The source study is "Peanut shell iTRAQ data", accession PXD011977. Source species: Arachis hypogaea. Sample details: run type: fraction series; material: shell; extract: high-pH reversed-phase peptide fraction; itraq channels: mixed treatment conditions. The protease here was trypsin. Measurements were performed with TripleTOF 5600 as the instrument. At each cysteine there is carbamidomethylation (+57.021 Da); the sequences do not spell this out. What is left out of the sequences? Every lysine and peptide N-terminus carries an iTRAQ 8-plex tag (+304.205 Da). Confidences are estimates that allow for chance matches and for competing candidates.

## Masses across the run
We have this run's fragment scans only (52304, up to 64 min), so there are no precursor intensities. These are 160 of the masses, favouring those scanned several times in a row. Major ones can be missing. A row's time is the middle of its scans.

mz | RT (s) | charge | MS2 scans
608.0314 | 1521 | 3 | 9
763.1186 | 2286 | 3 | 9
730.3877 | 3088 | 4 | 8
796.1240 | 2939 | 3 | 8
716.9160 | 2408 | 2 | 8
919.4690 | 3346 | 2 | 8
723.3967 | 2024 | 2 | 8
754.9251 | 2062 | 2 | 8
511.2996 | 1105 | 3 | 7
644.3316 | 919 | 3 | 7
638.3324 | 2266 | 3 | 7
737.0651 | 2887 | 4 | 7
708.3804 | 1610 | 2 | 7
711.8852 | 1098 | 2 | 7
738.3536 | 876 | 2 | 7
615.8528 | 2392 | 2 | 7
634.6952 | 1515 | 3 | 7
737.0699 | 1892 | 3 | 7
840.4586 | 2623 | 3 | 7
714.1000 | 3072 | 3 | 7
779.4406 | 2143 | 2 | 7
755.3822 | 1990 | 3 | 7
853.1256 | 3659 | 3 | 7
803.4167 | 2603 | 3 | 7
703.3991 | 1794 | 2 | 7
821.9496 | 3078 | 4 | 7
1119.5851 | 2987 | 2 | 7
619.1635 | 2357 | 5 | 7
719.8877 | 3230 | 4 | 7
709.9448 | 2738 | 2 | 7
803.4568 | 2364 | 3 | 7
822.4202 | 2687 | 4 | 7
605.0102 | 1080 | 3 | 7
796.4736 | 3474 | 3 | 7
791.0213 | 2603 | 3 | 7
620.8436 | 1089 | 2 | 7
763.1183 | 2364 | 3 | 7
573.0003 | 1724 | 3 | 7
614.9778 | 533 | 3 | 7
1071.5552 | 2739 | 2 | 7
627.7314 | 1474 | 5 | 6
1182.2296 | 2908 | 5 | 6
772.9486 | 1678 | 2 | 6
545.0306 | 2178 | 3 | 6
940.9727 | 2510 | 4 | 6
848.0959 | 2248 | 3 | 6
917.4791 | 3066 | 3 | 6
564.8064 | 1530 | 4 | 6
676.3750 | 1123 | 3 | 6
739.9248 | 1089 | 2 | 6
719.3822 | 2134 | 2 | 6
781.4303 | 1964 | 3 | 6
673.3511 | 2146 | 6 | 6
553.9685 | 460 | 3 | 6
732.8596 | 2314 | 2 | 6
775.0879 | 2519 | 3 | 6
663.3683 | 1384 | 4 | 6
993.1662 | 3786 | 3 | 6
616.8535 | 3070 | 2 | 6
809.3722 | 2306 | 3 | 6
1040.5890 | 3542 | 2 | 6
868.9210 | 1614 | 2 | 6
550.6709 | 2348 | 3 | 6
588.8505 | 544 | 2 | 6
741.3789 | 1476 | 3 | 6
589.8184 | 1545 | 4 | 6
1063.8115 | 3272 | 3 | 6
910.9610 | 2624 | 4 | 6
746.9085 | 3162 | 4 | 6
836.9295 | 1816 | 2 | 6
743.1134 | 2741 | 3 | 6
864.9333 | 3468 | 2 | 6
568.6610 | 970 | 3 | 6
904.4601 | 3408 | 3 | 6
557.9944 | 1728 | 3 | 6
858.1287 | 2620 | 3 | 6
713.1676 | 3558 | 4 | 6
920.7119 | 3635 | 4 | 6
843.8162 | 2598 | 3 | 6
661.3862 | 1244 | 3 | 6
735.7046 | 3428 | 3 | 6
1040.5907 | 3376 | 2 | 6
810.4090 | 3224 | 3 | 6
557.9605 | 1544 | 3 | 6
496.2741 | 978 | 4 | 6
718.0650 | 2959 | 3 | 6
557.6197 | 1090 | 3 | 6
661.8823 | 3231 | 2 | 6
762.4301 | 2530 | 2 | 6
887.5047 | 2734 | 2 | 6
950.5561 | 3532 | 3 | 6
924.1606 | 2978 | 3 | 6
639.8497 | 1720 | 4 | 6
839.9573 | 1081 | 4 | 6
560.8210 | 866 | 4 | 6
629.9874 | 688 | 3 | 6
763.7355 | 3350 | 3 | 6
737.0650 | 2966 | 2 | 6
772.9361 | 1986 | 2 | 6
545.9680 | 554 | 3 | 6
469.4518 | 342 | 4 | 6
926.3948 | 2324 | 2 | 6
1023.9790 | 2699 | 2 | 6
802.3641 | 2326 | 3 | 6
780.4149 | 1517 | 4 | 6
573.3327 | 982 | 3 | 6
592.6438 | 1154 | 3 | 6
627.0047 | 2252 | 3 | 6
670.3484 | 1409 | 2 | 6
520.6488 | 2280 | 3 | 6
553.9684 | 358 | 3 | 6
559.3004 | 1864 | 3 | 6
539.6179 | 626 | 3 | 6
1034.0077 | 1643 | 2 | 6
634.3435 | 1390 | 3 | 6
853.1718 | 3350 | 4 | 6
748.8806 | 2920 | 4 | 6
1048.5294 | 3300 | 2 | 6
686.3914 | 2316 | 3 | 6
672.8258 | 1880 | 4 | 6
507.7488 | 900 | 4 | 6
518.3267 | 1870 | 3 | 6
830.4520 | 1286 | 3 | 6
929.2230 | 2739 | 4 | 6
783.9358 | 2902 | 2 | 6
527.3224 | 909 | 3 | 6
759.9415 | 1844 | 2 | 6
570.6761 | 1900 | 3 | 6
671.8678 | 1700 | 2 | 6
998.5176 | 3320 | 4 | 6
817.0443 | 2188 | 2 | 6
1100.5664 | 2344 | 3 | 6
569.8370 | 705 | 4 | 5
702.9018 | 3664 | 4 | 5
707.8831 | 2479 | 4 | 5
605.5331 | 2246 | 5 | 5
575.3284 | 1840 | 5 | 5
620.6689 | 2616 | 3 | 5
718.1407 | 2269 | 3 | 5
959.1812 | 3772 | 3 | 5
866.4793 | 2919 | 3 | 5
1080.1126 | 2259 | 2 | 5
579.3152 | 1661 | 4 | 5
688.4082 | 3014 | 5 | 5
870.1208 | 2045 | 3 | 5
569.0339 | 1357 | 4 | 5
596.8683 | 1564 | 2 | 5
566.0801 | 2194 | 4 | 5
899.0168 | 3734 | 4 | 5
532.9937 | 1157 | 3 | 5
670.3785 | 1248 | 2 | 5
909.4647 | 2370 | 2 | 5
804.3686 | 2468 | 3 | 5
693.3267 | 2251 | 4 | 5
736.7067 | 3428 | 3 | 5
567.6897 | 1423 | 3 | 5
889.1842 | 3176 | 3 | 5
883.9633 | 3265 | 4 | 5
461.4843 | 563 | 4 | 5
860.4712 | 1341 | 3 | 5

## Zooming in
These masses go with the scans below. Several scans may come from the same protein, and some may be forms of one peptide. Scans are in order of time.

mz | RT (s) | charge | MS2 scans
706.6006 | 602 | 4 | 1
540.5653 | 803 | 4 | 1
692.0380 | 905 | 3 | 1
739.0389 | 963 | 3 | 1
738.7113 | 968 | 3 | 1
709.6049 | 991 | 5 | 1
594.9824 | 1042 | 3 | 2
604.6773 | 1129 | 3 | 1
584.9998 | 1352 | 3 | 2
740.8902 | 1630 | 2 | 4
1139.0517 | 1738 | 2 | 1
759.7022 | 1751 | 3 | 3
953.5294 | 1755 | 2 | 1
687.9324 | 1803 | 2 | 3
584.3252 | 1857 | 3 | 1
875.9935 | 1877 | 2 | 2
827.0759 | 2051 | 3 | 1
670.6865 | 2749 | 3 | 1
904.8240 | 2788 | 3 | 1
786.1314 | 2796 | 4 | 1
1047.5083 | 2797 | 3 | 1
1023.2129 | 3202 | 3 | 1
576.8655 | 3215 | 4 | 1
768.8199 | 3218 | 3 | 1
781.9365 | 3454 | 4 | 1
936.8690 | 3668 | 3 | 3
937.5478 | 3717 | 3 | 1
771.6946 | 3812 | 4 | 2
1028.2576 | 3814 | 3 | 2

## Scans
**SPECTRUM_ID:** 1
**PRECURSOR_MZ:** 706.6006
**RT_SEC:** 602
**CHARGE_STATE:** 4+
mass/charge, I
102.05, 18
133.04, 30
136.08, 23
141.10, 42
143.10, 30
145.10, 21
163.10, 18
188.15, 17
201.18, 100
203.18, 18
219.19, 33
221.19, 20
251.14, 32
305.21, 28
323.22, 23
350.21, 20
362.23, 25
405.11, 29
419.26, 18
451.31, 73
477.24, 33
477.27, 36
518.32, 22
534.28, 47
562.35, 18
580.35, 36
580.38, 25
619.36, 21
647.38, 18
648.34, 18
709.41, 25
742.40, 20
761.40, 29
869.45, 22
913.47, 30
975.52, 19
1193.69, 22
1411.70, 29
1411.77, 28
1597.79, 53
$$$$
Proposed sequence: GDGINKCEDIDECEEK
Reliability: high
Competing matches: none close
Peak annotations: 102.05 = imm. E | 305.21 = whole tag | 362.23 = b1 | 405.11 = int. CED | 451.31 = y1 | 477.27 = b2 | 534.28 = b3 | 562.35 = y2-H2O | 580.35 = y2 | 647.38 = b4 | 709.41 = y3 | 761.40 = b5 | 913.47 = b11(2+) | 1193.69 = b6 | 1597.79 = b9

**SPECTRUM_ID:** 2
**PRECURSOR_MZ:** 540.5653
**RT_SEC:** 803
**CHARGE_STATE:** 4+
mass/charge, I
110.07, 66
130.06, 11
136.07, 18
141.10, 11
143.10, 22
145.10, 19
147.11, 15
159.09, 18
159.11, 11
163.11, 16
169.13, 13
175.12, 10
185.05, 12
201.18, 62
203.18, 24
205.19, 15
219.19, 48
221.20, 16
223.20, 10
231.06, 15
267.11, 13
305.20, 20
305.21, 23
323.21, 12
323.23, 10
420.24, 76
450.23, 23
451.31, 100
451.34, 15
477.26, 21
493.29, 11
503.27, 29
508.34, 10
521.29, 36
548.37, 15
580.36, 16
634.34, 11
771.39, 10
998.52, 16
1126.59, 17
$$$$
Proposed sequence: SQNHQVQLQLVEK
Reliability: high
Competing matches: none close
Peak annotations: 110.07 = imm. H | 305.21 = whole tag | 450.23 = b5(2+) | 451.31 = y1 | 503.27 = b2-NH3 | 580.36 = y2 | 634.34 = b3 | 771.39 = b4 | 998.52 = b6 | 1126.59 = b7

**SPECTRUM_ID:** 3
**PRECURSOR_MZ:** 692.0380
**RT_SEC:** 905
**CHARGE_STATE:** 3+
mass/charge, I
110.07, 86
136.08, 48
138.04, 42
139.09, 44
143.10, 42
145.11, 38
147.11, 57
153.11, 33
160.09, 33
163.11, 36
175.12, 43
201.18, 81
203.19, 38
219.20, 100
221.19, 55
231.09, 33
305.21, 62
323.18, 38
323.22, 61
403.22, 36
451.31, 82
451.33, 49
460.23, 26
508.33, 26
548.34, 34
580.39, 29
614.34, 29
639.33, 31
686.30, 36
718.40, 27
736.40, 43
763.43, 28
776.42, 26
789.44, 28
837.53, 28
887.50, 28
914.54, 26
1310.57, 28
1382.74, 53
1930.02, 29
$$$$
Proposed sequence: unassigned

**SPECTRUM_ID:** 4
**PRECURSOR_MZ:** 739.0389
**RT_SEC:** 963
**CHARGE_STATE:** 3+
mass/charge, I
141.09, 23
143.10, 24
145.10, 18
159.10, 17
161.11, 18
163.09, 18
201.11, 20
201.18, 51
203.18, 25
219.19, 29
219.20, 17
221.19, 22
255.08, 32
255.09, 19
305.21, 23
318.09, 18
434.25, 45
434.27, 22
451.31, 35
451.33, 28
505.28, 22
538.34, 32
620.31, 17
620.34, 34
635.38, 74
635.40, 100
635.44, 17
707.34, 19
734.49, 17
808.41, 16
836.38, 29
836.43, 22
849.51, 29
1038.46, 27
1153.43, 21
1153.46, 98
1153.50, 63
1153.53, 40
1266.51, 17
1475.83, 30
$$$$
Proposed sequence: EADSESDDLVDVPSK selected as M+1
Reliability: high
Competing matches: none close
Peak annotations: 305.21 = whole tag | 318.09 = int. SDD | 434.25 = b1 | 451.33 = y1 | 505.28 = b2 | 620.31 = b3 | 635.40 = y3 | 734.49 = y4 | 836.38 = b5 | 849.51 = y5 | 1038.46 = b7 | 1153.46 = b8

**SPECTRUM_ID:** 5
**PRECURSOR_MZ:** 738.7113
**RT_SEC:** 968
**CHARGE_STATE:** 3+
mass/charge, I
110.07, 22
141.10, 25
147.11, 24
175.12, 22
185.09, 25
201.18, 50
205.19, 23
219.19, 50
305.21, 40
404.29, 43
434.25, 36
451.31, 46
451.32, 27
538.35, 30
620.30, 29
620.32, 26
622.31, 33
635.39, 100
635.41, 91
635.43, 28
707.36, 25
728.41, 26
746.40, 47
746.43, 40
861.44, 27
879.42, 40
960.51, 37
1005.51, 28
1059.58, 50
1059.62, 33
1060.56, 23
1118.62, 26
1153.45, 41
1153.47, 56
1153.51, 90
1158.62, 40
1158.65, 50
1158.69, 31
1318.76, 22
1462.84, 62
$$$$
Proposed sequence: EADSESDDLVDVPSK
Reliability: high
Competing matches: none close
Peak annotations: 434.25 = b1 | 451.32 = y1 | 538.35 = y2 | 620.32 = b3 | 635.41 = y3 | 707.36 = b4 | 1153.47 = b8 | 1158.65 = y8-H2O

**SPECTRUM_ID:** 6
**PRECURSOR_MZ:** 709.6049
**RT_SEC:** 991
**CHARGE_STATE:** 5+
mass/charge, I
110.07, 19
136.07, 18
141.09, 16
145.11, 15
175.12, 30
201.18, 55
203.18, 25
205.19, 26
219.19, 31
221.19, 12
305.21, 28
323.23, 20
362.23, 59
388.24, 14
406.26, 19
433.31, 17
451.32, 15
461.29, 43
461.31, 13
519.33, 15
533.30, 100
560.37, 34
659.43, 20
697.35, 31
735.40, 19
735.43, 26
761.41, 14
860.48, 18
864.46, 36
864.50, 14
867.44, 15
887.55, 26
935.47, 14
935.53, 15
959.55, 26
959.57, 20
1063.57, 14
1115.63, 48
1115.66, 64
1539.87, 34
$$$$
Proposed sequence: NYDVALEVHIKPAEHEKPSVVTR
Reliability: low
Competing matches: none close
Peak annotations: 110.07 = imm. H | 136.07 = imm. Y | 697.35 = b3 | 867.44 = b5 | 1539.87 = y11-NH3
Probable second peptide in the scan: GVVVIDGTTVR, charge 2, m/z 710.42; its peaks: 533.30 = y5 | 860.48 = y8 | 887.55 = b6 | 959.55 = y9

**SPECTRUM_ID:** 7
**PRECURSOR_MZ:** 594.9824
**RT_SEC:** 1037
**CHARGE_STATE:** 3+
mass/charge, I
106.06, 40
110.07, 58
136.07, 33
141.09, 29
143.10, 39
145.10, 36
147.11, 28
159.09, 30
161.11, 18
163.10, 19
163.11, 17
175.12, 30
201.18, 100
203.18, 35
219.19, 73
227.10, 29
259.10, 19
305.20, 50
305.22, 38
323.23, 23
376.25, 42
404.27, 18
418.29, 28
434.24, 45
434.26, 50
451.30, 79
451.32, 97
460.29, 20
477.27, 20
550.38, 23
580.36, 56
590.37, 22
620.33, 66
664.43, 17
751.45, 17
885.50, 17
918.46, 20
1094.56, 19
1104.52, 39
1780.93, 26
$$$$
Proposed sequence: EWPEEEVEK
Reliability: high
Competing matches: none close
Peak annotations: 434.26 = b1 | 451.32 = y1 | 580.36 = y2 | 620.33 = b2 | 1104.52 = b6

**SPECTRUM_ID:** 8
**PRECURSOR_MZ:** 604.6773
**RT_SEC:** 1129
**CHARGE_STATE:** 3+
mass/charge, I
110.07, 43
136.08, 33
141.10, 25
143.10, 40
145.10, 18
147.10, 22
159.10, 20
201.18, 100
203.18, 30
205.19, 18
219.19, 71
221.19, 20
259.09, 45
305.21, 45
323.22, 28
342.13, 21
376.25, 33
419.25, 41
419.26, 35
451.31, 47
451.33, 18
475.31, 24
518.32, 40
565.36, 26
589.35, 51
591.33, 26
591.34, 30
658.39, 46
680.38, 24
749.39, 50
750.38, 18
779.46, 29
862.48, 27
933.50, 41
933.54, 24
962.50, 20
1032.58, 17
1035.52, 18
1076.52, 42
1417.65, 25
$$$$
Proposed sequence: NVACLAVVDGGK selected as M+1
Reliability: high
Competing matches: none close
Peak annotations: 419.26 = b1 | 518.32 = b2 | 565.36 = y3 | 589.35 = b3 | 680.38 = y4 | 749.39 = b4 | 779.46 = y5 | 862.48 = b5 | 933.50 = b6 | 1032.58 = b7

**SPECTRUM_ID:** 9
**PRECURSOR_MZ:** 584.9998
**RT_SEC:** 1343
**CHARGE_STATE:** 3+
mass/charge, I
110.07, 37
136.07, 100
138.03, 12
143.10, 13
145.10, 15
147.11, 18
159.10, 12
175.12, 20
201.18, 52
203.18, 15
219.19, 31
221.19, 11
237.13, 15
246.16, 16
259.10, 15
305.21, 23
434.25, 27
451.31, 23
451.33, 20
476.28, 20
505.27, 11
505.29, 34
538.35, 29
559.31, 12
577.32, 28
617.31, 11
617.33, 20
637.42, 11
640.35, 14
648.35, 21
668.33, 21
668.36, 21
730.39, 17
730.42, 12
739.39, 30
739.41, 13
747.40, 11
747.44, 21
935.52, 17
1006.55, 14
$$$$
Proposed sequence: EAYALTYVSK
Reliability: fairly high
Competing matches: GNTAVYLLYAHAR (very low)
Peak annotations (top candidate): 136.07 = imm. Y | 305.21 = whole tag | 434.25 = b1 | 451.33 = y1 | 505.29 = b2 | 538.35 = y2 | 637.42 = y3 | 668.36 = b3 | 739.39 = b4 | 935.52 = b6-H2O

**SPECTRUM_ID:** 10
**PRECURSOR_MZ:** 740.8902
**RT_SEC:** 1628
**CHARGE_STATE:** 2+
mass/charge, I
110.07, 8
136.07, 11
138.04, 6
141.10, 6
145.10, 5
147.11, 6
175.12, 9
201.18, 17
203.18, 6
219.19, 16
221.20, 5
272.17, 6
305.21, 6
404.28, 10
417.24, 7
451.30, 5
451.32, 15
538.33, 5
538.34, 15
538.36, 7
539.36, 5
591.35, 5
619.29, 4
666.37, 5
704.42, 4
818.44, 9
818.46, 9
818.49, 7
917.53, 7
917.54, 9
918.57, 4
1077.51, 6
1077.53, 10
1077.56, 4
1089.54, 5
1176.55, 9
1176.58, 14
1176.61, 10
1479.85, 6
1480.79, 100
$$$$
Proposed sequence: VSELESDIER
Reliability: fairly high
Competing matches: none close
Peak annotations: 175.12 = y1 | 404.28 = b1 | 417.24 = y3 | 1077.51 = y9 | 1480.79 = parent

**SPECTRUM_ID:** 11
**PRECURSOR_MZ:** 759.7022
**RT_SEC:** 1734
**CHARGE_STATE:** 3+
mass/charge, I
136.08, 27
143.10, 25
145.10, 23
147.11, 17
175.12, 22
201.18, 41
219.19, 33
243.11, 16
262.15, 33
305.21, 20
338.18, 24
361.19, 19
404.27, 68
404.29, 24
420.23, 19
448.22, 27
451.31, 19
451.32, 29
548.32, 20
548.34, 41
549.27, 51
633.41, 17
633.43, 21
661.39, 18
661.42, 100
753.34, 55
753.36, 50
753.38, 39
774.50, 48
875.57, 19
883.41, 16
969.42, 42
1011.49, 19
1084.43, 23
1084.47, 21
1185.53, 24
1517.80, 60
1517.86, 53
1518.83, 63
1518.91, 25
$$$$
Proposed sequence: VSGLLTGCTDSEGFTGESR
Reliability: high
Competing matches: none close
Peak annotations: 175.12 = y1 | 262.15 = y2 | 404.27 = b1 | 448.22 = y4 | 548.34 = b3 | 549.27 = y5 | 633.43 = a4 | 661.42 = b4 | 753.36 = y7 | 774.50 = b5 | 875.57 = b6 | 969.42 = y9 | 1084.47 = y10 | 1185.53 = y11

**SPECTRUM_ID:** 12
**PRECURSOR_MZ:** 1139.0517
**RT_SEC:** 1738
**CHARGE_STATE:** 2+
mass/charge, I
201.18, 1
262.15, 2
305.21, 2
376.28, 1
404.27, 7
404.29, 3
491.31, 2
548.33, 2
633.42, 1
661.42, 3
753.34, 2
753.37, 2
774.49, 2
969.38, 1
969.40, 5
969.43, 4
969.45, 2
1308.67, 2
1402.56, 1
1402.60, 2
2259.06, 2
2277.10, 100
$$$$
Same neutral mass as scan 11, at another charge and at about the same time. Recurring here: that scan's b1, b3, b4, b5, y2 and y9.
Proposed sequence: VSGLLTGCTDSEGFTGESR
Reliability: high
Competing matches: none close
Peak annotations: 262.15 = y2 | 305.21 = whole tag | 376.28 = a1 | 404.27 = b1 | 491.31 = b2 | 548.33 = b3 | 633.42 = a4 | 661.42 = b4 | 753.34 = y7 | 774.49 = b5 | 969.43 = y9 | 1308.67 = b10 | 1402.56 = y13 | 2277.10 = parent

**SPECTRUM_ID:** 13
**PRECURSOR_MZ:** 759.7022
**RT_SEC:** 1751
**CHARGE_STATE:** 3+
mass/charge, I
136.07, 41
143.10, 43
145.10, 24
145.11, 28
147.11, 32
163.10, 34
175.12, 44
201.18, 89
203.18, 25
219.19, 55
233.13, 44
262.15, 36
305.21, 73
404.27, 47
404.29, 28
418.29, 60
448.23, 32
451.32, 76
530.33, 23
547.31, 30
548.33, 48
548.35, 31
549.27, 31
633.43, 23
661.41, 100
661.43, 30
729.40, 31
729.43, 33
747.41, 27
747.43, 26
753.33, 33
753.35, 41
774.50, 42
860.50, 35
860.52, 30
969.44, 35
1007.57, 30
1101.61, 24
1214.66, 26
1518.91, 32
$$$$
Same precursor as scan 11 and at about the same time. Recurring here: that scan's b3, b4, b5, y1, y2, y5, y7 and y9.
Proposed sequence: VSGLLTGCTDSEGFTGESR
Reliability: high
Competing matches: none close
Peak annotations: 175.12 = y1 | 262.15 = y2 | 305.21 = whole tag | 404.27 = b1 | 530.33 = b3-H2O | 548.33 = b3 | 549.27 = y5 | 661.41 = b4 | 753.35 = y7 | 774.50 = b5 | 969.44 = y9

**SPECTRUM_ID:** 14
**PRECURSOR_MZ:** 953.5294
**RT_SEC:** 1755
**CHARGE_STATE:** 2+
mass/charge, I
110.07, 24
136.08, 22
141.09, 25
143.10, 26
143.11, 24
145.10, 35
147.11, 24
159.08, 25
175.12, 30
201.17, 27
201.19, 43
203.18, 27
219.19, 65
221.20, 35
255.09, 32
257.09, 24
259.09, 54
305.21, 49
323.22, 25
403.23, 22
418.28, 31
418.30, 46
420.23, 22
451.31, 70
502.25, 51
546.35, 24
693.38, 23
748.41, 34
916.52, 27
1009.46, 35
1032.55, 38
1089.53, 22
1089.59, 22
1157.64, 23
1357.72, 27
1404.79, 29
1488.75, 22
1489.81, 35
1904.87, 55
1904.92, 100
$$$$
Proposed sequence: LQASLGTIQSAEEVR
Reliability: fairly high
Competing matches: none close
Peak annotations: 175.12 = y1 | 305.21 = whole tag | 403.23 = y3 | 418.30 = b1 | 546.35 = b2 | 1032.55 = y9 | 1488.75 = y14

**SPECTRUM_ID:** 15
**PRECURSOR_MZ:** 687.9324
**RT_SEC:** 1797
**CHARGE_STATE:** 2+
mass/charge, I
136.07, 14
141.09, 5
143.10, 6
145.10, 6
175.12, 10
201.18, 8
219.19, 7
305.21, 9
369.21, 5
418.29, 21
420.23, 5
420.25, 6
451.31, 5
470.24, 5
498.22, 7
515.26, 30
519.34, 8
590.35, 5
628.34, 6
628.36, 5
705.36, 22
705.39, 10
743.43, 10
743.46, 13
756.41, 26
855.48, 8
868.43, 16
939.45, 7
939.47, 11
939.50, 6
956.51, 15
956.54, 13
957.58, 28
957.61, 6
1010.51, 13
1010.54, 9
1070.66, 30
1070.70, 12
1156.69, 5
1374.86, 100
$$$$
Proposed sequence: ITIPSALISR
Reliability: fairly high
Competing matches: none close
Peak annotations: 175.12 = y1 | 305.21 = whole tag | 418.29 = b1 | 420.25 = y8-NH3(2+) | 519.34 = b2 | 743.43 = y7 | 957.58 = y9 | 1374.86 = parent

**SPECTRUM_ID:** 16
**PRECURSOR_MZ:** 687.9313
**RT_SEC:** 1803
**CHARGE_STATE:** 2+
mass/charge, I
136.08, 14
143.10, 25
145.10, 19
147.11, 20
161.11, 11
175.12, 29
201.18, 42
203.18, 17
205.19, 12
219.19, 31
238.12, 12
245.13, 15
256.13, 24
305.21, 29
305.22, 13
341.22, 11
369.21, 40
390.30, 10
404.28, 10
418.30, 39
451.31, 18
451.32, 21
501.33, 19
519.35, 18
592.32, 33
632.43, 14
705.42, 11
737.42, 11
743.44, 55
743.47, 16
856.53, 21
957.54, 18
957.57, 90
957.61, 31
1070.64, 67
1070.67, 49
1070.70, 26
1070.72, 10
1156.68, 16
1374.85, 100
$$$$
Same precursor as scan 15 and at about the same time. Shared peaks include that scan's b1, b2, y1, y7 and y9.
Proposed sequence: ITIPSALISR
Reliability: fairly high
Competing matches: none close
Peak annotations: 175.12 = y1 | 238.12 = int. PSA-H2O | 245.13 = y2-NH3 | 256.13 = int. PSA | 369.21 = int. IPSA | 390.30 = a1 | 418.30 = b1 | 501.33 = b2-H2O | 519.35 = b2 | 632.43 = b3 | 743.44 = y7 | 856.53 = y8 | 957.57 = y9 | 1374.85 = parent

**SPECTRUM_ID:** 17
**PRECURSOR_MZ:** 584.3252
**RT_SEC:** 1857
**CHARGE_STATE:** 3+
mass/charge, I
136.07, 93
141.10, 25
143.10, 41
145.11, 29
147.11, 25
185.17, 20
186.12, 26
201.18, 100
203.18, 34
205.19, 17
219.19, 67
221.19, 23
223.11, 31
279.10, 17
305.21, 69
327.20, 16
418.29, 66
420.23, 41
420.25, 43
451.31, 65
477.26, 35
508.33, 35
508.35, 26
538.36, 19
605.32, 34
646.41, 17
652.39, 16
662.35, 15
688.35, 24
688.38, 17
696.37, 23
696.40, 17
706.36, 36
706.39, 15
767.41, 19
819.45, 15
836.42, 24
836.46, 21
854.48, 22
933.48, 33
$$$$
Proposed sequence: LYDASLFEGK
Reliability: fairly high
Competing matches: none close
Peak annotations: 136.07 = imm. Y | 305.21 = whole tag | 418.29 = b1 | 451.31 = y1 | 508.33 = y2 | 696.37 = b3 | 767.41 = b4 | 836.42 = b5-H2O

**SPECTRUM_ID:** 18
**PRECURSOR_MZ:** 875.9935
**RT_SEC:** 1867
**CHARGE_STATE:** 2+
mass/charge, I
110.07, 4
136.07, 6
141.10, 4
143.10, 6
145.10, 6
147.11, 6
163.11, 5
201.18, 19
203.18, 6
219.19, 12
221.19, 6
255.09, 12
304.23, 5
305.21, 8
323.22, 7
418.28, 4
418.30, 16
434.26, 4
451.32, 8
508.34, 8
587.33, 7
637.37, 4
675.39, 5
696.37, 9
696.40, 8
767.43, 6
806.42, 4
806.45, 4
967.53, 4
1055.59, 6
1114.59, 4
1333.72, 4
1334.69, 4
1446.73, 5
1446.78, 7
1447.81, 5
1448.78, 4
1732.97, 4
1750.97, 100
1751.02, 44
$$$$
The same neutral mass as scan 17, at another charge and at about the same time. Recurring here: scan 17's b1, b3, b4, y1 and y2.
Proposed sequence: LYDASLFEGK
Reliability: high
Competing matches: none close
Peak annotations: 136.07 = imm. Y | 418.30 = b1 | 451.32 = y1 | 508.34 = y2 | 637.37 = y3 | 696.37 = b3 | 767.43 = b4 | 967.53 = b6 | 1055.59 = y7 | 1114.59 = b7 | 1333.72 = y9 | 1750.97 = parent

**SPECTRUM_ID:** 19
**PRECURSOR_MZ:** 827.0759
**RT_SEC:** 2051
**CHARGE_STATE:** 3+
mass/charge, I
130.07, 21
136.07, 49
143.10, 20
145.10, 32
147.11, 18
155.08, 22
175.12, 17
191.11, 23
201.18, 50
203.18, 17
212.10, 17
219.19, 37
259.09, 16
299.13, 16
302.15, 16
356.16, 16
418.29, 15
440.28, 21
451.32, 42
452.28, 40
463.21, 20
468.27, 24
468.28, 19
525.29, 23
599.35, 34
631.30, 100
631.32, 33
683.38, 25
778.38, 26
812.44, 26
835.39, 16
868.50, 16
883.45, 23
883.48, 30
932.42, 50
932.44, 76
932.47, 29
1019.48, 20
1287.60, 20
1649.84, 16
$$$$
Proposed sequence: FFPTAEESMDYYNQK selected as M+1
Reliability: low
Competing matches: none close
Peak annotations: 136.07 = imm. Y | 451.32 = y1 | 452.28 = b1 | 599.35 = b2 | 868.50 = b5

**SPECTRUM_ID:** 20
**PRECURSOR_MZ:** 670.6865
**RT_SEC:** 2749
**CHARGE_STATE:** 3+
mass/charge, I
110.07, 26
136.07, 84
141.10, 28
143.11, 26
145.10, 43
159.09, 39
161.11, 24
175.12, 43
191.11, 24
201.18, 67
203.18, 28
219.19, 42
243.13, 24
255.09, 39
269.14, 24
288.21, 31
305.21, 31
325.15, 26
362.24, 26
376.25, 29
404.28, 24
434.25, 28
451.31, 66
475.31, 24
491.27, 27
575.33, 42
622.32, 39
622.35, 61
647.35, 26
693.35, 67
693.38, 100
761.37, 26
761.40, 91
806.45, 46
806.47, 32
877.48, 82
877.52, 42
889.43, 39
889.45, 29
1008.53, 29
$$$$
Proposed sequence: TSEALAMLQGEASELR
Reliability: high
Competing matches: none close
Peak annotations: 175.12 = y1 | 288.21 = y2 | 305.21 = whole tag | 622.32 = b3 | 693.38 = b4 | 761.37 = y7 | 806.45 = b5 | 877.48 = b6 | 889.43 = y8 | 1008.53 = b7

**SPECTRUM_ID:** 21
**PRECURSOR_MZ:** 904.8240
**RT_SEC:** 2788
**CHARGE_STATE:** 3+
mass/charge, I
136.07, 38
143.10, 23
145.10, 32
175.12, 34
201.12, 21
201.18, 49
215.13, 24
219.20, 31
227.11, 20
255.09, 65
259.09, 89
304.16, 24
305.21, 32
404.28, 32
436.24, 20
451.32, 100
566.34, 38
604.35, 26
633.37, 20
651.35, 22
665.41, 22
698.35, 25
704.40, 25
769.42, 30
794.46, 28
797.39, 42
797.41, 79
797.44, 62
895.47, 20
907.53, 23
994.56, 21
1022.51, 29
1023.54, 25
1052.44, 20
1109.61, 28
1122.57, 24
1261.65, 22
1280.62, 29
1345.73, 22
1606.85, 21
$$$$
Proposed sequence: VNWPLYQNITSSSIEAASITGR selected as M+1
Reliability: very low
Competing matches: NVEM(+15.99)LKQHMELSMSVRR (very low)
Peak annotations (top candidate): 175.12 = y1 | 305.21 = whole tag | 404.28 = b1 | 604.35 = y6 | 704.40 = b3 | 1261.65 = y13-H2O

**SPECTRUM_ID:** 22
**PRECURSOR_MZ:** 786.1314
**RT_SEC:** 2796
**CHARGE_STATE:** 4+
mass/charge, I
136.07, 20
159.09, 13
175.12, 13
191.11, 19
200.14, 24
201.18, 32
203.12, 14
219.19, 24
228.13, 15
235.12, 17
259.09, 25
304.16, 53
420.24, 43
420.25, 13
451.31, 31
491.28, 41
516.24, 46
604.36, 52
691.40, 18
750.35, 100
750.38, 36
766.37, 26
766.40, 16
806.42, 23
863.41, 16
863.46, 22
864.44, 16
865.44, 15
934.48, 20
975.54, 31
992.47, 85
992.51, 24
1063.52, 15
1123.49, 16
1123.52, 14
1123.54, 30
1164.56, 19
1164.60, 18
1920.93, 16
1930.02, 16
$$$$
Proposed sequence: DALSN(+0.98)GEMVNINLDWTEALPHPDER
Reliability: high
Competing matches: none close
Peak annotations: 159.09 = imm. W | 175.12 = y1 | 200.14 = int. NI-CO | 228.13 = int. NI | 235.12 = int. PH | 304.16 = y2 | 420.24 = b1 | 491.28 = b2 | 516.24 = y4 | 604.36 = b3 | 691.40 = b4 | 750.35 = y6 | 806.42 = b5 | 934.48 = y8 | 992.47 = b7 | 1063.52 = y9 | 1123.52 = b8 | 1164.56 = y10

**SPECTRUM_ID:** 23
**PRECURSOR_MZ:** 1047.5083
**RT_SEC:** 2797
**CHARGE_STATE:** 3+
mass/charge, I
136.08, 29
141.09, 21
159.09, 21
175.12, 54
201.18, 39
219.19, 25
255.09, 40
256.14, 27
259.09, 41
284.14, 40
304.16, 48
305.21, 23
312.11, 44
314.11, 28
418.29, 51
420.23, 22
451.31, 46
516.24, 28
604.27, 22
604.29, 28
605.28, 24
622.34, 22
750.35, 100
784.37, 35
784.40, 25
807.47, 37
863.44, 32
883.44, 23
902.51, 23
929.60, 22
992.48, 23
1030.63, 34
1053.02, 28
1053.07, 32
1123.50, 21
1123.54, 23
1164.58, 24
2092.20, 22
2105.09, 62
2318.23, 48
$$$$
Relative to scan 22, the neutral mass is about 0.99 Da lighter. The peaks in common include that scan's b1, y1, y2, y4 and y6.
Proposed sequence: DALSNGEMVNINLDWTEALPHPDER
Reliability: fairly high
Competing matches: none close
Peak annotations: 159.09 = imm. W | 175.12 = y1 | 304.16 = y2 | 420.23 = b1 | 516.24 = y4 | 750.35 = y6 | 863.44 = y7 | 1164.58 = y10

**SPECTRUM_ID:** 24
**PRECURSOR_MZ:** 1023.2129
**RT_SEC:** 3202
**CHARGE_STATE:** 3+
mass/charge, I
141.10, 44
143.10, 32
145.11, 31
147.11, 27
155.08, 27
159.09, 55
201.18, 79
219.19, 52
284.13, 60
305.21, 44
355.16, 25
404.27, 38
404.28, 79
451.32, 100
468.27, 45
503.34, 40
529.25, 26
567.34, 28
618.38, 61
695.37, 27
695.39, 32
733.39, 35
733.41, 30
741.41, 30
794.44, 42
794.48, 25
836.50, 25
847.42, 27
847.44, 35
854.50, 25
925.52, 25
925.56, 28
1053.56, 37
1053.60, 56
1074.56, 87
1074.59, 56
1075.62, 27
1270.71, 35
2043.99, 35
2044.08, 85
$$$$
Proposed sequence: VVDN(+0.98)NLNPVWNQTFDVIVEDK
Reliability: medium
Competing matches: VVDNN(+0.98)LNPVWNQTFDVIVEDK (very low)
Peak annotations (top candidate): 159.09 = imm. W | 404.28 = b1 | 451.32 = y1 | 503.34 = b2 | 618.38 = b3 | 695.39 = y3 | 733.41 = b4 | 847.44 = b5 | 1074.56 = b7 | 1270.71 = b9 | 2043.99 = b15-H2O

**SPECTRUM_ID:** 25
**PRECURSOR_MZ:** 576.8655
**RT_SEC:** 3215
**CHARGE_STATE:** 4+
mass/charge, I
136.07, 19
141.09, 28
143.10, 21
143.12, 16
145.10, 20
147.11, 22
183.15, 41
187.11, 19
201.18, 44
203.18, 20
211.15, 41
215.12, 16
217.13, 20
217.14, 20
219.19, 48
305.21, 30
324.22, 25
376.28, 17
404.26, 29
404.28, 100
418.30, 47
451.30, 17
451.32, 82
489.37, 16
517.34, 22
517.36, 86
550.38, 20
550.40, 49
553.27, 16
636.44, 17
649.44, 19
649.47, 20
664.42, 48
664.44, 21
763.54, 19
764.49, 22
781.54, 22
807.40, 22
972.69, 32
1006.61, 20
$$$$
Proposed sequence: VIFVQDVNIPLIVVK
Reliability: high
Competing matches: none close
Peak annotations: 404.28 = b1 | 451.32 = y1 | 489.37 = a2 | 517.36 = b2 | 550.38 = y2 | 636.44 = a3 | 649.47 = y3 | 664.44 = b3 | 972.69 = y6 | 1006.61 = b6

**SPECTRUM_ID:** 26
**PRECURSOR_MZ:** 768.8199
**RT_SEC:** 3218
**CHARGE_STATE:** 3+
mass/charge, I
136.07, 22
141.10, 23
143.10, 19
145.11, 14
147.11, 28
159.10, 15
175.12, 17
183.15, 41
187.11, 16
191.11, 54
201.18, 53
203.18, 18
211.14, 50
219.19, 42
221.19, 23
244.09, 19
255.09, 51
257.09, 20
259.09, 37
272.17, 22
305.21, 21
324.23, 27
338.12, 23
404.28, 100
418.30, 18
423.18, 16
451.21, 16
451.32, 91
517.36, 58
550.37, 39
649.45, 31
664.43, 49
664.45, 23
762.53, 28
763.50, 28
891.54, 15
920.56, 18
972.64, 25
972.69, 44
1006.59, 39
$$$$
Same neutral mass as scan 25, at another charge and at about the same time. The peaks in common include that scan's b1, b2, b6, y1, y2 and y6.
Proposed sequence: VIFVQDVNIPLIVVK
Reliability: high
Competing matches: none close
Peak annotations: 404.28 = b1 | 451.32 = y1 | 517.36 = b2 | 550.37 = y2 | 649.45 = y3 | 664.43 = b3 | 762.53 = y4 | 763.50 = b4 | 891.54 = b5 | 972.69 = y6 | 1006.59 = b6

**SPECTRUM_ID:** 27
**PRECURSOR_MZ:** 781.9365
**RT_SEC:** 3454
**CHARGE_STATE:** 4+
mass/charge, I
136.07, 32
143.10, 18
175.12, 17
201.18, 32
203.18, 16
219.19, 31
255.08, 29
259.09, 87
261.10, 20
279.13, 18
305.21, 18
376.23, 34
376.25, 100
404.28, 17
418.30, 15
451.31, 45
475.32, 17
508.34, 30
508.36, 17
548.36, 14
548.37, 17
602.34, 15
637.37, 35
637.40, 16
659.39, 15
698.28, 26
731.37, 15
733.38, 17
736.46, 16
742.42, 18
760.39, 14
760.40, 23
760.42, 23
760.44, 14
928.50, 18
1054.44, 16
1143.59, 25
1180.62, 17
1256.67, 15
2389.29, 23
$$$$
Proposed sequence: APEGTPATGGLLVIIIHEAEDVEGK
Reliability: fairly high
Competing matches: none close
Peak annotations: 305.21 = whole tag | 376.25 = b1 | 451.31 = y1 | 508.34 = y2 | 602.34 = b3 | 637.37 = y3 | 736.46 = y4 | 742.42 = b5-H2O | 760.40 = b5 | 928.50 = b7 | 1143.59 = b10 | 1256.67 = b11 | 2389.29 = b21

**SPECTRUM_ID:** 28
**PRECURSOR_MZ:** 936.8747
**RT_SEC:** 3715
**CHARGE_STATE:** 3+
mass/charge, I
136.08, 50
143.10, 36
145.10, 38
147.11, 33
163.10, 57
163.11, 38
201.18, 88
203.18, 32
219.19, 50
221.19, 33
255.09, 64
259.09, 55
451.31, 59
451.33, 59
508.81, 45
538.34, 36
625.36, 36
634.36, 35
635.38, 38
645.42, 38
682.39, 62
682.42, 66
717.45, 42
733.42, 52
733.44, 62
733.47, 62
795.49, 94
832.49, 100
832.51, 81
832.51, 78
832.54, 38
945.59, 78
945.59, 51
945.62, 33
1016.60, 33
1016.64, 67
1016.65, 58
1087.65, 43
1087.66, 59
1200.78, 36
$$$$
Proposed sequence: DLTVVLAALSVDGLENVIGSSK
Reliability: fairly high
Competing matches: none close
Peak annotations: 451.33 = y1 | 538.34 = y2 | 634.36 = b3 | 682.39 = y4 | 733.44 = b4 | 795.49 = y5 | 832.51 = b5 | 945.59 = b6 | 1016.64 = b7 | 1087.66 = b8

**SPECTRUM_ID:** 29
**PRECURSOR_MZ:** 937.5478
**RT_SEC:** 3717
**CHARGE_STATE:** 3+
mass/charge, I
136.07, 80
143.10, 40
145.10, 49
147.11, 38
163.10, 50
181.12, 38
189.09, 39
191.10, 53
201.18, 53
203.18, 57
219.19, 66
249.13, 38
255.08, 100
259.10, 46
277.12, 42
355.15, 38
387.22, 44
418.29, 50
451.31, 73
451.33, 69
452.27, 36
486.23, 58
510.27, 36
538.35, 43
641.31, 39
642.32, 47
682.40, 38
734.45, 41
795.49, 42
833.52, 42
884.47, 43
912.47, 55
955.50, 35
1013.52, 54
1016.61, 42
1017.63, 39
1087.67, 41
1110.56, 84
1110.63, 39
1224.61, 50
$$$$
Proposed sequence: DLTVVLAALSVDGLENVIGSSK selected as M+2
Reliability: low
Competing matches: none close
Peak annotations: 538.35 = y2 | 682.40 = y4 | 795.49 = y5 | 1087.67 = b8

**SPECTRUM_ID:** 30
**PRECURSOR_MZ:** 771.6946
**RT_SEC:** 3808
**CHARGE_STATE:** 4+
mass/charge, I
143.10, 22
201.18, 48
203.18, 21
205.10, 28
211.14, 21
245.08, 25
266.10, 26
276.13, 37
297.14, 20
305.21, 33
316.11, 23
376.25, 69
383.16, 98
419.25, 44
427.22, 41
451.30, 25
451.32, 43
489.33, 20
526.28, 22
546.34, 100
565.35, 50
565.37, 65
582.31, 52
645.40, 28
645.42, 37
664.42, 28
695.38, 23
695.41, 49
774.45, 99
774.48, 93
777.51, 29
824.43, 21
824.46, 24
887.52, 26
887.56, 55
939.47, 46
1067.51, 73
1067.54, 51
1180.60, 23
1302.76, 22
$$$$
Proposed sequence: NYLEDQLLGFALVPLSEVLVNK selected as M+1
Reliability: fairly high
Competing matches: none close
Peak annotations: 276.13 = int. GFA | 419.25 = b1 | 427.22 = int. PLSE | 451.32 = y1 | 526.28 = int. PLSEV | 565.37 = y2 | 664.42 = y3 | 695.41 = b3 | 777.51 = y4 | 824.46 = b4 | 939.47 = b5 | 1067.54 = b6 | 1180.60 = b7

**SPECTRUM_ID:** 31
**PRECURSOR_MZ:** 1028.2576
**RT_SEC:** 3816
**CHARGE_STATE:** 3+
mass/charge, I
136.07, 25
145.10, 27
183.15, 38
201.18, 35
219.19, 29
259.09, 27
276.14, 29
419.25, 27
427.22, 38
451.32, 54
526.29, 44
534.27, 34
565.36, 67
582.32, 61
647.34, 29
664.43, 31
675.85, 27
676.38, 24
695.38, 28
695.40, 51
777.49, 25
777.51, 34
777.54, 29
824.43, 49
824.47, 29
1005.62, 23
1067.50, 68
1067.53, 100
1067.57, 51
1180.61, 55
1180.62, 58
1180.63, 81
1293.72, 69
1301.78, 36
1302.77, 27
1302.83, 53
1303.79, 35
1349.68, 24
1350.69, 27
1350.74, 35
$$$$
Proposed sequence: NYLEDQLLGFALVPLSEVLVNK
Reliability: high
Competing matches: none close
Peak annotations: 276.14 = int. GFA | 427.22 = int. PLSE | 451.32 = y1 | 565.36 = y2 | 582.32 = b2 | 664.43 = y3 | 695.40 = b3 | 777.51 = y4 | 824.43 = b4 | 1005.62 = y6 | 1067.53 = b6 | 1180.62 = b7 | 1293.72 = b8 | 1350.74 = b9

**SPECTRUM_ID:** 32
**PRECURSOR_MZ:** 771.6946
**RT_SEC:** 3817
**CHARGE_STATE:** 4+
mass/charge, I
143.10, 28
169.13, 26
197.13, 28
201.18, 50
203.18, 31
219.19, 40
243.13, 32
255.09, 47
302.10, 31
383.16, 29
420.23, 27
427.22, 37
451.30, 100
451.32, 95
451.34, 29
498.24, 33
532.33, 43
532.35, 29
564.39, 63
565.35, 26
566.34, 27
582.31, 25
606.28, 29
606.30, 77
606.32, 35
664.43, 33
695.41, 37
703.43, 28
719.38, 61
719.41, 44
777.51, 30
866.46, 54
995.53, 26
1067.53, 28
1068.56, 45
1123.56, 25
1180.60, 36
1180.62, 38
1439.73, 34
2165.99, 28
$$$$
Proposed sequence: NYLEDQLLGFALVPLSEVLVNK selected as M+1
Reliability: fairly high
Competing matches: none close
Peak annotations: 451.32 = y1 | 664.43 = y3 | 695.41 = b3 | 777.51 = y4 | 1067.53 = b6 | 1180.62 = b7

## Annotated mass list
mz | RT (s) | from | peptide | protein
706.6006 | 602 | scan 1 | GDGINKCEDIDECEEK | EGF-like calcium-binding domain-containing protein (A0A444ZKV4)
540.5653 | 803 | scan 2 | SQNHQVQLQLVEK | Uncharacterized protein (A0A445CRR2)
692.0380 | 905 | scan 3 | unknown | -
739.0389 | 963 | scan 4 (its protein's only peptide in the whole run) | EADSESDDLVDVPSK selected as M+1 | PPM-type phosphatase domain-containing protein (A0A444Z0V3) (rests on one peptide)
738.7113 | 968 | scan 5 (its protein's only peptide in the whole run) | EADSESDDLVDVPSK | PPM-type phosphatase domain-containing protein (A0A444Z0V3) (rests on one peptide)
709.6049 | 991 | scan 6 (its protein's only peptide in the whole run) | NYDVALEVHIKPAEHEKPSVVTR (uncertain) | Fumarylacetoacetase (A0A445DJF8), if the peptide is right (rests on one peptide)
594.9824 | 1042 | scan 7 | EWPEEEVEK | arginine--tRNA ligase (A0A445D310)
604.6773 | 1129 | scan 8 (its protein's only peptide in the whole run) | NVACLAVVDGGK selected as M+1 | Peptidase A1 domain-containing protein (A0A444ZCG5) (rests on one peptide)
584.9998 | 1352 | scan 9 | EAYALTYVSK | isoflavone 7-O-methyltransferase (A0A444XXD2)
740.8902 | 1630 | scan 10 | VSELESDIER | Uncharacterized protein (A0A445CRR2)
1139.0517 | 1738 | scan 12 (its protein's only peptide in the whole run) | VSGLLTGCTDSEGFTGESR | Peptidase A1 domain-containing protein (A0A444ZCG5) (rests on one peptide)
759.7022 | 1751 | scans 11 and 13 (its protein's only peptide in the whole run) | VSGLLTGCTDSEGFTGESR | Peptidase A1 domain-containing protein (A0A444ZCG5) (rests on one peptide)
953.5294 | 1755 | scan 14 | LQASLGTIQSAEEVR | Uncharacterized protein (A0A445CRR2)
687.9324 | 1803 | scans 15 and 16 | ITIPSALISR | EGF-like calcium-binding domain-containing protein (A0A444ZKV4)
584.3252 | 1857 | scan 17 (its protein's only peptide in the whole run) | LYDASLFEGK | Uncharacterized protein (A0A445BF05) (rests on one peptide)
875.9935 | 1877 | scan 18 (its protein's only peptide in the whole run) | LYDASLFEGK | Uncharacterized protein (A0A445BF05) (rests on one peptide)
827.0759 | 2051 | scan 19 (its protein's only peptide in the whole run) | FFPTAEESMDYYNQK selected as M+1 (uncertain) | Uncharacterized protein (A0A445BF05), if the peptide is right (rests on one peptide)
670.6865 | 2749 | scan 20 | TSEALAMLQGEASELR | Uncharacterized protein (A0A445CRR2)
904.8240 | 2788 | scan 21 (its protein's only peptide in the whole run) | VNWPLYQNITSSSIEAASITGR selected as M+1 (only a guess) | BP28 C-terminal domain-containing protein (A0A444YF36), if the peptide is right (rests on one peptide)
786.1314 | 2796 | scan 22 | DALSN(+0.98)GEMVNINLDWTEALPHPDER | EGF-like calcium-binding domain-containing protein (A0A444ZKV4)
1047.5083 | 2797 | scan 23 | DALSNGEMVNINLDWTEALPHPDER | EGF-like calcium-binding domain-containing protein (A0A444ZKV4)
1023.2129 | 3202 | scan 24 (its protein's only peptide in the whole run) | VVDN(+0.98)NLNPVWNQTFDVIVEDK (uncertain) | Synaptotagmin (A0A445E687), if the peptide is right (rests on one peptide)
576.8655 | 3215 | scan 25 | VIFVQDVNIPLIVVK | arginine--tRNA ligase (A0A445D310)
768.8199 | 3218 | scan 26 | VIFVQDVNIPLIVVK | arginine--tRNA ligase (A0A445D310)
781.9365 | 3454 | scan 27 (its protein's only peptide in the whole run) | APEGTPATGGLLVIIIHEAEDVEGK | Synaptotagmin-2 (A0A445CJT8) (rests on one peptide)
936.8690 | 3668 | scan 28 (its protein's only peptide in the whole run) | DLTVVLAALSVDGLENVIGSSK | BP28 C-terminal domain-containing protein (A0A444YF36) (rests on one peptide)
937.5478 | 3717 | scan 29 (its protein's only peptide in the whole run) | DLTVVLAALSVDGLENVIGSSK selected as M+2 (uncertain) | BP28 C-terminal domain-containing protein (A0A444YF36), if the peptide is right (rests on one peptide)
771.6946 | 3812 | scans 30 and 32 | NYLEDQLLGFALVPLSEVLVNK selected as M+1 | C2 domain-containing protein (A0A445C3B8)
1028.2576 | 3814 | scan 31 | NYLEDQLLGFALVPLSEVLVNK | C2 domain-containing protein (A0A445C3B8)

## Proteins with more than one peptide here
- Scans 1, 15, 16, 22 and 23: 3 peptides of EGF-like calcium-binding domain-containing protein (Ahy_B04g071505, A0A444ZKV4). These scans cover residues 151-160, 168-192 and 511-526 of its 628 residues.
- Scans 2, 10, 14 and 20: 4 peptides of Uncharacterized protein (Ahy_A06g028755, A0A445CRR2). These scans cover residues 74-83, 93-105, 818-832 and 1107-1122 of its 2067 residues.
- Scans 7, 25 and 26: 2 peptides of arginine--tRNA ligase (Ahy_A05g023299, A0A445D310). These scans cover residues 304-318 and 429-437 of its 594 residues.
- Scans 8, 11, 12 and 13: 2 peptides of Peptidase A1 domain-containing protein (Ahy_B04g069392, A0A444ZCG5). These scans cover residues 139-157 and 369-380 of its 425 residues.